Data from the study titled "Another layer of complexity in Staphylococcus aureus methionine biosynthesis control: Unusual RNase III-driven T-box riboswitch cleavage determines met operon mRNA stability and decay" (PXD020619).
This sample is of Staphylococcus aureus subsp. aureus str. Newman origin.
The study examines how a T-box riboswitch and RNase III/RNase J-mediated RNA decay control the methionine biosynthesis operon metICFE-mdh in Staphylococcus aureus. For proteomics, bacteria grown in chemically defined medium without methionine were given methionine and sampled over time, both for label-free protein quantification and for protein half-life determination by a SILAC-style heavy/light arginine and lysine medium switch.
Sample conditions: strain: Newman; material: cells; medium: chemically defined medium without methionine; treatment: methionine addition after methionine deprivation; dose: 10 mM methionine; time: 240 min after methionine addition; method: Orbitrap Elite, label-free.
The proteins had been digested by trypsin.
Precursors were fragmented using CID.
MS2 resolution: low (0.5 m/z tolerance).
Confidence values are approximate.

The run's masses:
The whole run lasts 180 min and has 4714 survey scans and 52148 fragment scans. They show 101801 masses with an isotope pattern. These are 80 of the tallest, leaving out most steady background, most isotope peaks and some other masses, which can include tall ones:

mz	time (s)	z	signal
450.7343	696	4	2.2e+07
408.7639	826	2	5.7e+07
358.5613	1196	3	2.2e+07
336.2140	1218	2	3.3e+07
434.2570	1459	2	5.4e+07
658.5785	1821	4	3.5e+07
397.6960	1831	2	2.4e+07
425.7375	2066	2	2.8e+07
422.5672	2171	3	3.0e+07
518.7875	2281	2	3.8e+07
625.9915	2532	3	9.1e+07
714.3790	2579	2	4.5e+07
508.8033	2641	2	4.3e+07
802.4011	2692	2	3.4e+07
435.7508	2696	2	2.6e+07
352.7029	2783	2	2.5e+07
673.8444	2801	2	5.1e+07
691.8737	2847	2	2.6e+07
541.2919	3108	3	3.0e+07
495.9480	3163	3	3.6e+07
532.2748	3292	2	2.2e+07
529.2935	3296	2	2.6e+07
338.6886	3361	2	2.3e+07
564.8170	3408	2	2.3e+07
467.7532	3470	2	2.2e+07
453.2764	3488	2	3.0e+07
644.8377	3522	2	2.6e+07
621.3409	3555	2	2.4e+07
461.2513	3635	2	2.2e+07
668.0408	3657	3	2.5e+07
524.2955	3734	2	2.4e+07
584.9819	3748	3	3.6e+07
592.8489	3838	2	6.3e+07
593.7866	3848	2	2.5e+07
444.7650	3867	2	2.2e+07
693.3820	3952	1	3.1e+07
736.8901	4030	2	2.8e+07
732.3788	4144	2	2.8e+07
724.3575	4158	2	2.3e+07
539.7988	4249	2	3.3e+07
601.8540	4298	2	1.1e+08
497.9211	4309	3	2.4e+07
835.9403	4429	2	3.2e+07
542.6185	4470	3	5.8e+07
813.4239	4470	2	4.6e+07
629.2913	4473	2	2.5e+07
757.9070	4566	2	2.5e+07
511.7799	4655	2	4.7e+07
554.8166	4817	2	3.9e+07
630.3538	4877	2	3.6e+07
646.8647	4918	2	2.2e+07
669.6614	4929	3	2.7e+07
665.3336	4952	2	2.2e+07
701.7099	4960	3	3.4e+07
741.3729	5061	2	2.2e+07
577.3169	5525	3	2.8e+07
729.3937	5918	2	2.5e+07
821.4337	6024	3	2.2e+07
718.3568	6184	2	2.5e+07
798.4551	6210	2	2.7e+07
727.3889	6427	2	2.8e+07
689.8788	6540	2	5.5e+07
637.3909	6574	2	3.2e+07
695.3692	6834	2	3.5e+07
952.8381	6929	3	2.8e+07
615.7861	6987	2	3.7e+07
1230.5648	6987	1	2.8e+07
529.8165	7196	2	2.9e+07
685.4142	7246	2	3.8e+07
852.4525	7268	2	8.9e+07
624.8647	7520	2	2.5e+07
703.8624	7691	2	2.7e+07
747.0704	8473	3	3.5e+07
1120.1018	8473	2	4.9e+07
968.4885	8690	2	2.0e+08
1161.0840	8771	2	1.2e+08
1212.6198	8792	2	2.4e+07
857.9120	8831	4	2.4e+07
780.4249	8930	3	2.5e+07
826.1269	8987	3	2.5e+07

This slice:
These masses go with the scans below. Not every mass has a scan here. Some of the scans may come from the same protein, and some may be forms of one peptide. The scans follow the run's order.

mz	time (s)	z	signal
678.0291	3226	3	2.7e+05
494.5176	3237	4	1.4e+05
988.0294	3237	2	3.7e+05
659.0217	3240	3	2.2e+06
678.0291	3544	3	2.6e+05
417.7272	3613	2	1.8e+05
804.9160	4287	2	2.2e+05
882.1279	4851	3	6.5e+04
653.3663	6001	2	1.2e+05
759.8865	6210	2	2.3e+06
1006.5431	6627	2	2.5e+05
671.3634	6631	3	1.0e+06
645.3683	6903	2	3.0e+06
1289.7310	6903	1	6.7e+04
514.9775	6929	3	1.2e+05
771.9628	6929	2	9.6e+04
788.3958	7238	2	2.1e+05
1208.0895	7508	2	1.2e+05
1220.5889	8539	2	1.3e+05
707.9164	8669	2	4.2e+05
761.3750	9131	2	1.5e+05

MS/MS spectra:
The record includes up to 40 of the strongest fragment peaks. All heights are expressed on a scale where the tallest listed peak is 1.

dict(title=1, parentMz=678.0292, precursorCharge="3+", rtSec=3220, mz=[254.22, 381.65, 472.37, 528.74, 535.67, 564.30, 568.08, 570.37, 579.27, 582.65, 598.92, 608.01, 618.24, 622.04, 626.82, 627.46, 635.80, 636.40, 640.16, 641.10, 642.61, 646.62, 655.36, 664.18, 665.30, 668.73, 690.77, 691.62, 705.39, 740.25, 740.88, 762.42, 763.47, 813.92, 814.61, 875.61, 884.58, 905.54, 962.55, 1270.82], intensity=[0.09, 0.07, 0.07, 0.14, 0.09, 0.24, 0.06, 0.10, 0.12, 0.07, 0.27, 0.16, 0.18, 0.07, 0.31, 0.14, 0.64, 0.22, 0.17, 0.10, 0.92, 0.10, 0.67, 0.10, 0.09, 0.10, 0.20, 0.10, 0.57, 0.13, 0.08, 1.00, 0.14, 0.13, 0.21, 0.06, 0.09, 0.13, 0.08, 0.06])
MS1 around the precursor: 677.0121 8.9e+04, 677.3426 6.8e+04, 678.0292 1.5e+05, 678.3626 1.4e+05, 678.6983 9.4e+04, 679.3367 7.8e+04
What it could be: unidentified

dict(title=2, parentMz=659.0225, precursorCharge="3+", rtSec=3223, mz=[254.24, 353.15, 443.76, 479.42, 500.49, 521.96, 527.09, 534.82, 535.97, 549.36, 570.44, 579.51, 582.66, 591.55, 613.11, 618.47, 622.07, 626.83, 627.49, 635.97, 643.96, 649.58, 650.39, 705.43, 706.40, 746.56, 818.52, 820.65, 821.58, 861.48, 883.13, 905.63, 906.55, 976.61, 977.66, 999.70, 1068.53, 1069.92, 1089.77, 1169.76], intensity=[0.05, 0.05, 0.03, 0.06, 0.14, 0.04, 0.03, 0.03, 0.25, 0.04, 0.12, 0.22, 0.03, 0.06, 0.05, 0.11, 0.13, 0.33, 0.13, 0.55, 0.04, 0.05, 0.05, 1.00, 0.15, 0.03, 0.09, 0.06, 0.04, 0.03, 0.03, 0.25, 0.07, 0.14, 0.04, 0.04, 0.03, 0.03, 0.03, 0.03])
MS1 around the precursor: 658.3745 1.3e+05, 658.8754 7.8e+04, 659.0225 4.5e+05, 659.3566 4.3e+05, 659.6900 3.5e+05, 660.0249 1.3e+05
What it could be:
#1 RPKPDYELASIPTVSSSK	fairly confident
From: Pyruvate carboxylase (pycA, A0A0H3JRU9)
Explained peaks: 705.43 [y7] | 818.52 [y8] | 905.63 [y9] | 976.61 [y10] | 1089.77 [y11] | 861.48 [y16^2] | 254.24 [b2] | 479.42 [b4] | 443.76 [b7^2] | 999.70 [b8] | 500.49 [b8^2] | 535.97 [b9^2] | 579.51 [b10^2] | 635.97 [b11^2] | 570.44 [b10-18^2] | 626.83 [b11-18^2] | 706.40 [y7+i] | 906.55 [y9+i] | 977.66 [y10+i]

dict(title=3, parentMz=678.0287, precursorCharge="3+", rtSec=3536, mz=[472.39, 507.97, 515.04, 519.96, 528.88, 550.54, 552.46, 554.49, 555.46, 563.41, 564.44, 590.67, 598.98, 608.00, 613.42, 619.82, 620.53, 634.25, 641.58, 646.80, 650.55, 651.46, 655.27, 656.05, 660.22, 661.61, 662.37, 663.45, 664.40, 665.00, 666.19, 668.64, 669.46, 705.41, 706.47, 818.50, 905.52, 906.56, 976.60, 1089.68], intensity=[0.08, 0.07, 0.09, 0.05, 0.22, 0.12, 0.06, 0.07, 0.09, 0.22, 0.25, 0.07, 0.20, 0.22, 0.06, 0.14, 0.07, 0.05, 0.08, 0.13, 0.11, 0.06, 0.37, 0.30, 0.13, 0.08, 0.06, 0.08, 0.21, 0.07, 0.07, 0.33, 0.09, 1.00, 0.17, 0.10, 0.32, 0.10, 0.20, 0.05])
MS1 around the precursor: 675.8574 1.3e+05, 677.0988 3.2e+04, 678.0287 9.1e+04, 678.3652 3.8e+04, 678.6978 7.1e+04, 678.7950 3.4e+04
What it could be:
#1 [Carbamidomethyl]-RPKPDYELASIPTVSSSK	doubtful
#2 RPK[Carbamidomethyl]PDYELASIPTVSSSK	doubtful
Too few site-determining ions to place the modification firmly.
From: Pyruvate carboxylase (pycA, A0A0H3JRU9), if the peptide is right
Explained peaks, assuming the first: 705.41 [y7] | 818.50 [y8] | 905.52 [y9] | 976.60 [y10] | 1089.68 [y11] | 472.39 [b7^2] | 528.88 [b8^2] | 564.44 [b9^2] | 608.00 [b10^2] | 664.40 [b11^2] | 555.46 [b9-18^2] | 598.98 [b10-18^2] | 706.47 [y7+i] | 906.56 [y9+i]

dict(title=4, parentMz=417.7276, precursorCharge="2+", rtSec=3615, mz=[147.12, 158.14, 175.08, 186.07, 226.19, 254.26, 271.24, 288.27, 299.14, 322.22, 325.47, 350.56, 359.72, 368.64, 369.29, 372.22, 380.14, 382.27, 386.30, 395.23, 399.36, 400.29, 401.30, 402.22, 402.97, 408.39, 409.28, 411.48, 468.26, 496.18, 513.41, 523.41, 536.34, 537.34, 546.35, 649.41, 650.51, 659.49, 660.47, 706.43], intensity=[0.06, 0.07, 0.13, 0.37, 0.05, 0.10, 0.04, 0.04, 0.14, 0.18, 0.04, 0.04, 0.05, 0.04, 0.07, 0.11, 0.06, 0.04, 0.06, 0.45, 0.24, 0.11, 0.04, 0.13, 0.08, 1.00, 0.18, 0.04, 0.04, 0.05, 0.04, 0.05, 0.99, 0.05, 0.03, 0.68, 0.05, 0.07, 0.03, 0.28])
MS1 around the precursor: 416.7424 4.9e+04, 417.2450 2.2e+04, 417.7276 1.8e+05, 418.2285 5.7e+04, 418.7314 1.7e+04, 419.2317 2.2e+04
What it could be:
#1 [Carbamidomethyl]-AGIDVFR	tentative
From: Pyruvate carboxylase (pycA, A0A0H3JRU9), if the peptide is right
Explained peaks: 175.08 [y1] | 322.22 [y2] | 536.34 [y4] | 649.41 [y5] | 706.43 [y6] | 186.07 [b2] | 299.14 [b3] | 513.41 [b5] | 271.24 [a3] | 408.39 [parent-18^2] | 537.34 [y4+i] | 650.51 [y5+i]

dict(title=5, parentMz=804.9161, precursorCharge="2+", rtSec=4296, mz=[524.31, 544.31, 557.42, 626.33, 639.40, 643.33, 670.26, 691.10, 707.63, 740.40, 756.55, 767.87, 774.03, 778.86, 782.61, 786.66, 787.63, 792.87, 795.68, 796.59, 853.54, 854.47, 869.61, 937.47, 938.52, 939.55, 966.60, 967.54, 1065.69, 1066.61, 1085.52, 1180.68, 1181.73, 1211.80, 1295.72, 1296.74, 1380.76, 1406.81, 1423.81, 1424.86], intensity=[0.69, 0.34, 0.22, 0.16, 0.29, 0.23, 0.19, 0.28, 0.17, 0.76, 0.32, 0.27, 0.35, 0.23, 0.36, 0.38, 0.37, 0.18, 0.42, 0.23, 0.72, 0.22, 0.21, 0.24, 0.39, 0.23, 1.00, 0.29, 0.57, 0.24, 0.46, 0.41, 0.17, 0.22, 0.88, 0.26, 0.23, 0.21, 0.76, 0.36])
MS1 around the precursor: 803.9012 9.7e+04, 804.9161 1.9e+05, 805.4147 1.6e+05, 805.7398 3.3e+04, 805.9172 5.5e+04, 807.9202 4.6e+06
What it could be:
#1 [Carbamidomethyl]-KQDDVLLTDTTFR	leaning
#2 K[Carbamidomethyl]QDDVLLTDTTFR	doubtful
Too few site-determining ions to place the modification firmly.
From: Pyruvate carboxylase (pycA, A0A0H3JRU9)
Explained peaks, assuming the first: 524.31 [y4] | 639.40 [y5] | 740.40 [y6] | 853.54 [y7] | 966.60 [y8] | 1065.69 [y9] | 1180.68 [y10] | 1295.72 [y11] | 1423.81 [y12] | 544.31 [b4] | 643.33 [b5] | 756.55 [b6] | 869.61 [b7] | 1085.52 [b9] | 626.33 [b5-17] | 1406.81 [a12 or y12-17] | 795.68 [parent-18^2] | 854.47 [y7+i] | 967.54 [y8+i] | 1066.61 [y9+i] | 1181.73 [y10+i] | 1296.74 [y11+i] | 1424.86 [y12+i]

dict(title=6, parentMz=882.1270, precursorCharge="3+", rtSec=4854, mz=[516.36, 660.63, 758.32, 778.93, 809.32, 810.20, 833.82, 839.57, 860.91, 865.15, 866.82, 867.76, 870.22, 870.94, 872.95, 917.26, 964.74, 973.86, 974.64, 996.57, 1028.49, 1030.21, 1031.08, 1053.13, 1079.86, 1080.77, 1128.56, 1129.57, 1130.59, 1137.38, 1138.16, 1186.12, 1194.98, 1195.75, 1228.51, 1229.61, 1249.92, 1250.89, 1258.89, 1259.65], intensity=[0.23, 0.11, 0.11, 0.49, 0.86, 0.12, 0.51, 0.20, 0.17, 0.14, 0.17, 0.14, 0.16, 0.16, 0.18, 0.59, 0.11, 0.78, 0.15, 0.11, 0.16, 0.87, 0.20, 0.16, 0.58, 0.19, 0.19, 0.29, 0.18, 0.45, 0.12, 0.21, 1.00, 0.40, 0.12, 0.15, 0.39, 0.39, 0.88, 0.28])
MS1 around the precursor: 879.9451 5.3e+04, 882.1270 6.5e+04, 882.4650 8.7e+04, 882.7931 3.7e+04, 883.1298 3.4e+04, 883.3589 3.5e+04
What it could be:
#1 KQDDVLLTDTTFRDAHQSLLATR	confident
From: Pyruvate carboxylase (pycA, A0A0H3JRU9)
Explained peaks: 660.63 [y6] | 996.57 [y9] | 809.32 [y14^2] | 866.82 [y15^2] | 917.26 [y16^2] | 973.86 [y17^2] | 1030.21 [y18^2] | 1079.86 [y19^2] | 1137.38 [y20^2] | 1194.98 [y21^2] | 1258.89 [y22^2] | 839.57 [y22^3] | 1028.49 [b9] | 1129.57 [b10] | 860.91 [b15^2] | 964.74 [y17-18^2] | 758.32 [y13^2 or b13-18^2] | 1130.59 [b10+i]

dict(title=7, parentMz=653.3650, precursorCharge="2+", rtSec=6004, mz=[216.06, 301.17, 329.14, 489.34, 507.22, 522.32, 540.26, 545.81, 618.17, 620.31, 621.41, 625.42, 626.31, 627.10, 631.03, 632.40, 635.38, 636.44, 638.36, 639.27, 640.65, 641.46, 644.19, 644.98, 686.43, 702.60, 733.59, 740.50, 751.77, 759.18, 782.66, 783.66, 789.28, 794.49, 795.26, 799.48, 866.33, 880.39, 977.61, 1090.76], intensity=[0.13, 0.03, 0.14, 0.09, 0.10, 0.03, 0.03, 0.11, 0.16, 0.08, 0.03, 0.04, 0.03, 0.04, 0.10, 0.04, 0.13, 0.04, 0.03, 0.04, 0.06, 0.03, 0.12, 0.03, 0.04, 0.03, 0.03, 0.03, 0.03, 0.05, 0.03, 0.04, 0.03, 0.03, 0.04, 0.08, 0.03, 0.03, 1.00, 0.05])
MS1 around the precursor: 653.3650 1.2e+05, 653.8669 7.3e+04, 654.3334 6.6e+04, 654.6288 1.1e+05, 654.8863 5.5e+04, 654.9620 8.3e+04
What it could be:
#1 TNIPFLINVM[Oxidation]K	confident
From: Pyruvate carboxylase (pycA, A0A0H3JRU9)
Explained peaks: 507.22 [y4] | 620.31 [y5] | 880.39 [y7] | 977.61 [y8] | 489.34 [y8^2] | 1090.76 [y9] | 545.81 [y9^2] | 216.06 [b2] | 329.14 [b3] | 686.43 [b6] | 799.48 [b7] | 301.17 [a3] | 644.19 [parent-18^2] | 621.41 [y5+i]

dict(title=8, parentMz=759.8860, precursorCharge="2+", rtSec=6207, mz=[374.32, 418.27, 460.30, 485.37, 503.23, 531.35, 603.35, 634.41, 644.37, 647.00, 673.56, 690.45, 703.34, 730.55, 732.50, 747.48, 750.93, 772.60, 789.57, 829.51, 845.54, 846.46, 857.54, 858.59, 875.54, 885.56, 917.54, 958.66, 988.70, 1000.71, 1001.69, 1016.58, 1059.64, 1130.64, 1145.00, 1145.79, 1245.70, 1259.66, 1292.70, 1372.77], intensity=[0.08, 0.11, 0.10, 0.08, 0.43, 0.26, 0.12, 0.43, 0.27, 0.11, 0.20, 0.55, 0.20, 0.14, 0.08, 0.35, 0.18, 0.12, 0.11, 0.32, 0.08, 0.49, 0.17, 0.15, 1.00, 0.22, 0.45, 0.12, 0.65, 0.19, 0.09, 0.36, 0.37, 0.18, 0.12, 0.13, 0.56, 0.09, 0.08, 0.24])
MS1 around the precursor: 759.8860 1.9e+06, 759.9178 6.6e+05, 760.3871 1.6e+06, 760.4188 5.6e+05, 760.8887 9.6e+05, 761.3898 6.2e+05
What it could be:
#1 IC[Carbamidomethyl]DAAIQLMENIK	confident
From: Pyruvate carboxylase (pycA, A0A0H3JRU9)
Explained peaks: 374.32 [y3] | 503.23 [y4] | 634.41 [y5] | 747.48 [y6] | 875.54 [y7] | 988.70 [y8] | 1059.64 [y9] | 1130.64 [y10] | 1245.70 [y11] | 703.34 [y12^2] | 460.30 [b4] | 531.35 [b5] | 644.37 [b6] | 885.56 [b8] | 1016.58 [b9] | 1259.66 [b11] | 1372.77 [b12] | 485.37 [y4-18] | 857.54 [y7-18 or a8] | 750.93 [parent-18^2]

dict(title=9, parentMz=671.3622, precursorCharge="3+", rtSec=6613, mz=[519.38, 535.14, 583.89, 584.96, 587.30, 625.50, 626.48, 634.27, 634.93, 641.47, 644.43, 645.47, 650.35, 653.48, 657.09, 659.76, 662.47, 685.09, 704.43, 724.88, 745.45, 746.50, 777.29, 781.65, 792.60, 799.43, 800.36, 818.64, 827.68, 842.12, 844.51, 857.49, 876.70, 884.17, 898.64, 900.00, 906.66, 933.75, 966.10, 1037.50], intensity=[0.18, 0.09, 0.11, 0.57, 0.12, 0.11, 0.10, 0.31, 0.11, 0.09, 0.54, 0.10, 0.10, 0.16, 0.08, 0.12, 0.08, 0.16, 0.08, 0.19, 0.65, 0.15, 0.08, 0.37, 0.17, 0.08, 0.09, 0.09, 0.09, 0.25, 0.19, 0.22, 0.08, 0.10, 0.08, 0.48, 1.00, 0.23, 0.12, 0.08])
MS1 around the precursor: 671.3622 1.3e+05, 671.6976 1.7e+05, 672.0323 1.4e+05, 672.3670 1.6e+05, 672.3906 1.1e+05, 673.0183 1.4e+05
What it could be:
#1 VQVEHTITEMVTGIDIVK	confident
From: Pyruvate carboxylase (pycA, A0A0H3JRU9)
Explained peaks: 587.30 [y5] | 644.43 [y6] | 745.45 [y7] | 844.51 [y8] | 659.76 [y12^2] | 1037.50 [b9] | 519.38 [b9^2] | 584.96 [b10^2] | 634.27 [b11^2] | 685.09 [b12^2] | 827.68 [b15^2] | 933.75 [b17^2] | 625.50 [b11-18^2] | 818.64 [b15-18^2] | 884.17 [b16^2 or y16-18^2] | 645.47 [y6+i] | 746.50 [y7+i]

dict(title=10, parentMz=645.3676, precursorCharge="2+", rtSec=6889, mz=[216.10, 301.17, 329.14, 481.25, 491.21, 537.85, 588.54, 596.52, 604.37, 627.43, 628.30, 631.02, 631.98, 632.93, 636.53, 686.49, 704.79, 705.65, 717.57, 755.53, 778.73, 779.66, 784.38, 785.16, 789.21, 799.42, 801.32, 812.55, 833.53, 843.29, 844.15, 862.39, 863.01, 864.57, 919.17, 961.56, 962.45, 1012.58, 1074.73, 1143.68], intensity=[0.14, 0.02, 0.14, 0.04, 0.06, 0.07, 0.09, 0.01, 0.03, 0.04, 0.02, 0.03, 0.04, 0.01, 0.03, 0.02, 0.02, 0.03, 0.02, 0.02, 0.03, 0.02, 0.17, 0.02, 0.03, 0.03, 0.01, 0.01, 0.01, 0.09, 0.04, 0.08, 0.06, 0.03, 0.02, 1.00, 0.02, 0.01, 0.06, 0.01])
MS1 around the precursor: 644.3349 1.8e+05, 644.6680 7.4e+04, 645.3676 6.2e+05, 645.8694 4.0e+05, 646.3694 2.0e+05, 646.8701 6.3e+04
Against scan 7, the neutral mass is about 15.99 Da lighter. The peaks in common include that scan's b2, b3, b6 and b7. Moved by the same mass, divided by the ion's charge: that scan's y4 to 491.21, y5 to 604.37, y7 to 864.57, y8 to 961.56, y8^2 to 481.25.
What it could be:
#1 TNIPFLINVMK	confident
From: Pyruvate carboxylase (pycA, A0A0H3JRU9)
Explained peaks: 491.21 [y4] | 604.37 [y5] | 864.57 [y7] | 961.56 [y8] | 481.25 [y8^2] | 1074.73 [y9] | 537.85 [y9^2] | 216.10 [b2] | 329.14 [b3] | 686.49 [b6] | 799.42 [b7] | 1012.58 [b9] | 1143.68 [b10] | 301.17 [a3] | 636.53 [parent-18^2] | 962.45 [y8+i]

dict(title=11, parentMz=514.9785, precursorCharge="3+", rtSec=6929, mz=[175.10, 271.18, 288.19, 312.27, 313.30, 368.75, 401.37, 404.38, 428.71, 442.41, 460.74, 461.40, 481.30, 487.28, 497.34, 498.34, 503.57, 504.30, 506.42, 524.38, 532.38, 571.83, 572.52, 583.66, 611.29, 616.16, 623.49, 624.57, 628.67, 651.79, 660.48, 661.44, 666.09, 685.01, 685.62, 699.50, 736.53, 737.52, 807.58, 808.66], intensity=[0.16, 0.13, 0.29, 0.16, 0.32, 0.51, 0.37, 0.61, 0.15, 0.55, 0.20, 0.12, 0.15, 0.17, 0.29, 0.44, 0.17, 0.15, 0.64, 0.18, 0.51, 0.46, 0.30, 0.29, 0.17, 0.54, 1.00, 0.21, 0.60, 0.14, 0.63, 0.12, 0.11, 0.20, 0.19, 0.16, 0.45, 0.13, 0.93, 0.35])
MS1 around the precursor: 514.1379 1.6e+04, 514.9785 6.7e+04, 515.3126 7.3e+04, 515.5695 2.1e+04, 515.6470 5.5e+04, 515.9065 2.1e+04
What it could be:
#1 KAIPNVLFQMLLR	confident
From: Pyruvate carboxylase (pycA, A0A0H3JRU9)
Explained peaks: 175.10 [y1] | 288.19 [y2] | 401.37 [y3] | 532.38 [y4] | 660.48 [y5] | 807.58 [y6] | 404.38 [y6^2] | 460.74 [y7^2] | 616.16 [y10^2] | 313.30 [b3] | 524.38 [b5] | 623.49 [b6] | 312.27 [b6^2] | 736.53 [b7] | 368.75 [b7^2] | 442.41 [b8^2] | 571.83 [b10^2] | 628.67 [b11^2] | 685.01 [b12^2] | 497.34 [b9-18^2] | 506.42 [b9^2 or b5-18] | 624.57 [b6+i] | 661.44 [y5+i] | 737.52 [b7+i] | 808.66 [y6+i]

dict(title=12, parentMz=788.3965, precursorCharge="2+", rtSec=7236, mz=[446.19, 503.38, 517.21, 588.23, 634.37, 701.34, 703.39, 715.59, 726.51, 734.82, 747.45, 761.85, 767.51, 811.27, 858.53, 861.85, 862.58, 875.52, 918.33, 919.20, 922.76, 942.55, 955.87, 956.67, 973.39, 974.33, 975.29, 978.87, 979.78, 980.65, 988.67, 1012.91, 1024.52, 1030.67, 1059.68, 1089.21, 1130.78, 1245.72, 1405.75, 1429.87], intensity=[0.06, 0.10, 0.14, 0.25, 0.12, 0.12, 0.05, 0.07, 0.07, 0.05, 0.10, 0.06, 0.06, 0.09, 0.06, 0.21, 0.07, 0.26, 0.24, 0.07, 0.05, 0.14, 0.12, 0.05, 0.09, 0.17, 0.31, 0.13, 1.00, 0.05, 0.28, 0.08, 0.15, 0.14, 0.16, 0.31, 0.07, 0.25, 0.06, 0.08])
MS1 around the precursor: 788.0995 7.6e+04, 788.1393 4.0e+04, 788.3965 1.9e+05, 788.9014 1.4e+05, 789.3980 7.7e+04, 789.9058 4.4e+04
Against scan 8, this peptide measures about 57.02 Da heavier. Shared peaks include that scan's y5, y6, y7, y8, y9, y10, y11 and y12^2. Shifted by that mass: scan 8's b4 to 517.21, b5 to 588.23, b6 to 701.34, b8 to 942.55, b12 to 1429.87.
What it could be:
#1 [Carbamidomethyl]-IC[Carbamidomethyl]DAAIQLMENIK	fairly confident
From: Pyruvate carboxylase (pycA, A0A0H3JRU9)
Explained peaks: 503.38 [y4] | 634.37 [y5] | 747.45 [y6] | 875.52 [y7] | 988.67 [y8] | 1059.68 [y9] | 1130.78 [y10] | 1245.72 [y11] | 1405.75 [y12] | 703.39 [y12^2] | 446.19 [b3] | 517.21 [b4] | 588.23 [b5] | 701.34 [b6] | 942.55 [b8] | 1429.87 [b12] | 858.53 [y7-17]

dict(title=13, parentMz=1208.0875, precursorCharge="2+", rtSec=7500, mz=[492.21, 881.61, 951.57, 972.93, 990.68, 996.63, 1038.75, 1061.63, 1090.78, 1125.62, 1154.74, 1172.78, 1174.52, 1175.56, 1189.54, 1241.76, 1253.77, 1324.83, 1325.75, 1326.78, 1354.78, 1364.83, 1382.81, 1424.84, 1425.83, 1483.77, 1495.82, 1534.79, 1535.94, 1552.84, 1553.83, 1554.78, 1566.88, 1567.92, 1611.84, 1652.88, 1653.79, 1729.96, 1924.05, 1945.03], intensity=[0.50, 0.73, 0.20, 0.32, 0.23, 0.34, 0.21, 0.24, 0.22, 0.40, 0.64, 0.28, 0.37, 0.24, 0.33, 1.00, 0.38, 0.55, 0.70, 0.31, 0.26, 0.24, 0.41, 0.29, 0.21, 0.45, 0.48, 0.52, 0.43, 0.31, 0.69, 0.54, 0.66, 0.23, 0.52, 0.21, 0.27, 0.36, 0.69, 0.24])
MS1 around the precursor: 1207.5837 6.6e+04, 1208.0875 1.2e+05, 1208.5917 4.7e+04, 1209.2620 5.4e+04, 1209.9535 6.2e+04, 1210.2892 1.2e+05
What it could be:
#1 LDAGDGFQGAEISPYYD[Carbamidomethyl]SLLVK	doubtful
#2 LDAGDGFQGAEISPYYDSLLVK[Carbamidomethyl]	doubtful
Too few site-determining ions to place the modification firmly.
From: Pyruvate carboxylase (pycA, A0A0H3JRU9), if the peptide is right
Explained peaks, assuming the first: 1154.74 [y9] | 1241.76 [y10] | 1354.78 [y11] | 1483.77 [y12] | 1554.78 [y13] | 1611.84 [y14] | 972.93 [y17^2] | 1061.63 [b11] | 1174.52 [b12] | 1175.56 [b12+i]

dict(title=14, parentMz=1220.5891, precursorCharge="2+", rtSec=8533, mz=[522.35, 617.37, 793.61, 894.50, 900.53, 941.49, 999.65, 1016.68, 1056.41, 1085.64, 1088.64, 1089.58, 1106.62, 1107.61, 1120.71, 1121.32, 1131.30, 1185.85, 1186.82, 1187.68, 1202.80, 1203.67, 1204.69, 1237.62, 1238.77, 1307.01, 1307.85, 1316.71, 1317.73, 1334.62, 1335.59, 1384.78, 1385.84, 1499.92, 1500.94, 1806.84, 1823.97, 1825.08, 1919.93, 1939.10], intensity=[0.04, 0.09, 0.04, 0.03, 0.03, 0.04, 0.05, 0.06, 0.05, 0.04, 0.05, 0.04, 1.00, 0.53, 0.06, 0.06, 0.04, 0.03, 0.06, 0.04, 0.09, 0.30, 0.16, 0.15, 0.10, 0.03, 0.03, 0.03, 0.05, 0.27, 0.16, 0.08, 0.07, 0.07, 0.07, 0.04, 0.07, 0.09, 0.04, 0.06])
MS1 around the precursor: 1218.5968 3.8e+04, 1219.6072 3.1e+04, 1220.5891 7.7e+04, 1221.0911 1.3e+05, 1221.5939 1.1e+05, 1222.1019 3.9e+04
What it could be:
#1 [Carbamidomethyl]-ITTEDPLNDFMPDTGTIIAYR	doubtful
From: Pyruvate carboxylase (pycA, A0A0H3JRU9), if the peptide is right
Explained peaks: 522.35 [y4] | 793.61 [y7] | 894.50 [y8] | 1106.62 [y10] | 1237.62 [y11] | 1384.78 [y12] | 1499.92 [y13] | 1823.97 [y16] | 1939.10 [y17] | 617.37 [b5] | 941.49 [b8] | 1056.41 [b9] | 1203.67 [b10] | 1334.62 [b11] | 1088.64 [y10-18] | 1316.71 [b11-18] | 1317.73 [b11-17] | 1107.61 [y10+i] | 1204.69 [b10+i] | 1238.77 [y11+i] | 1335.59 [b11+i] | 1385.84 [y12+i] | 1500.94 [y13+i] | 1825.08 [y16+i]

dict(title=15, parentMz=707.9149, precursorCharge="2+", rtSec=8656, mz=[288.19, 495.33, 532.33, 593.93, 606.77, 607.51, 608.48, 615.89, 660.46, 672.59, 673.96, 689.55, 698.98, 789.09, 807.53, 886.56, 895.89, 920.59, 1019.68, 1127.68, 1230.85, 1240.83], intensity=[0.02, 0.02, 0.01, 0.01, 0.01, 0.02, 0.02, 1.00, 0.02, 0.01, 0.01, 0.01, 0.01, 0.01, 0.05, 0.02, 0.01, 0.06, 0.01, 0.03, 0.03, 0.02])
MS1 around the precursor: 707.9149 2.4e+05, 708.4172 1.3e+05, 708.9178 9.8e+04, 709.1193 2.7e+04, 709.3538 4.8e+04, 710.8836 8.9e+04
Against scan 11, this peptide measures about 128.10 Da lighter. Recurring here: that scan's y5, y6 and y10^2. Shifted by that mass: scan 11's b6 to 495.33 (b5 here), b7 to 608.48 (b6 here).
What it could be:
#1 AIPNVLFQMLLR	confident
From: Pyruvate carboxylase (pycA, A0A0H3JRU9)
Explained peaks: 660.46 [y5] | 807.53 [y6] | 920.59 [y7] | 1230.85 [y10] | 615.89 [y10^2] | 495.33 [b5] | 608.48 [b6] | 1127.68 [b10] | 1240.83 [b11]

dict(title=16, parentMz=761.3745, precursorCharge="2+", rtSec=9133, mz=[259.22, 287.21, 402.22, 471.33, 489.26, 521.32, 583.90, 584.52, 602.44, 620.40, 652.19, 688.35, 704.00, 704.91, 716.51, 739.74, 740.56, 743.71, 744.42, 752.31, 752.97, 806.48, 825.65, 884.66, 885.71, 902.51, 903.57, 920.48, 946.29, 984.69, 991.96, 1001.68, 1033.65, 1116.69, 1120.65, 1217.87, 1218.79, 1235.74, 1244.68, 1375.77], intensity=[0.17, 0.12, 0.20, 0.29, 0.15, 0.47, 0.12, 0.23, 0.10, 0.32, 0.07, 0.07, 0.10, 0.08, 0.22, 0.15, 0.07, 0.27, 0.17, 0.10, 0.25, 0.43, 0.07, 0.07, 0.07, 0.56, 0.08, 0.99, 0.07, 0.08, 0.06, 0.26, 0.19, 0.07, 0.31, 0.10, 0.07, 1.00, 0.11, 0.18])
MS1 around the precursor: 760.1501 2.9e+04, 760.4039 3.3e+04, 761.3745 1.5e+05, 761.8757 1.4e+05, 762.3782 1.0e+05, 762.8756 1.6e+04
What it could be:
#1 [Delta:H(2)C(2)]-IFDSLNWVDQMK	leaning
From: Pyruvate carboxylase (pycA, A0A0H3JRU9), if the peptide is right
Explained peaks: 521.32 [y4] | 620.40 [y5] | 806.48 [y6] | 920.48 [y7] | 1033.65 [y8] | 1120.65 [y9] | 1235.74 [y10] | 287.21 [b2] | 402.22 [b3] | 489.26 [b4] | 602.44 [b5] | 716.51 [b6] | 902.51 [b7] | 1001.68 [b8] | 1116.69 [b9] | 1244.68 [b10] | 1375.77 [b11] | 471.33 [b4-18] | 584.52 [b5-18] | 884.66 [b7-18] | 984.69 [b8-17] | 259.22 [a2] | 752.31 [parent-18^2] | 903.57 [b7+i]

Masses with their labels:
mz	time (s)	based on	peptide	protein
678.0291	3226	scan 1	unassigned	-
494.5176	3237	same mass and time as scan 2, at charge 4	RPKPDYELASIPTVSSSK	pycA
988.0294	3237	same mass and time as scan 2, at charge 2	RPKPDYELASIPTVSSSK	pycA
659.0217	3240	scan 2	RPKPDYELASIPTVSSSK	pycA
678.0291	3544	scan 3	[Carbamidomethyl]-RPKPDYELASIPTVSSSK (only a guess)	pycA, if the peptide is right
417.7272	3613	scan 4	[Carbamidomethyl]-AGIDVFR (uncertain)	pycA, if the peptide is right
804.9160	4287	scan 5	[Carbamidomethyl]-KQDDVLLTDTTFR (site uncertain)	pycA
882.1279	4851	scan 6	KQDDVLLTDTTFRDAHQSLLATR	pycA
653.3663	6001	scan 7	TNIPFLINVM[Oxidation]K	pycA
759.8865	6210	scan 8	IC[Carbamidomethyl]DAAIQLMENIK	pycA
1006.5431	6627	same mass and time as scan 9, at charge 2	VQVEHTITEMVTGIDIVK	pycA
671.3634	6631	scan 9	VQVEHTITEMVTGIDIVK	pycA
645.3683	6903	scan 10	TNIPFLINVMK	pycA
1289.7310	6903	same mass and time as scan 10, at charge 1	TNIPFLINVMK	pycA
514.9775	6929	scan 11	KAIPNVLFQMLLR	pycA
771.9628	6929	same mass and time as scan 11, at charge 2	KAIPNVLFQMLLR	pycA
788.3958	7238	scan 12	[Carbamidomethyl]-IC[Carbamidomethyl]DAAIQLMENIK	pycA
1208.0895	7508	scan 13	LDAGDGFQGAEISPYYD[Carbamidomethyl]SLLVK (only a guess)	pycA, if the peptide is right
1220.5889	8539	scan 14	[Carbamidomethyl]-ITTEDPLNDFMPDTGTIIAYR (only a guess)	pycA, if the peptide is right
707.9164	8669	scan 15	AIPNVLFQMLLR	pycA
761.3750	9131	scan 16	[Delta:H(2)C(2)]-IFDSLNWVDQMK (uncertain)	pycA, if the peptide is right

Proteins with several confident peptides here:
- Scans 2, 5, 6, 7, 8, 9, 10, 11, 12 and 15: 8 peptides of Pyruvate carboxylase (pycA, A0A0H3JRU9). These scans cover residues 258-270, 295-312, 426-436, 487-504, 529-551 and 602-614 of its 1150 residues. Scans 3, 4, 13, 14 and 16 may belong here too.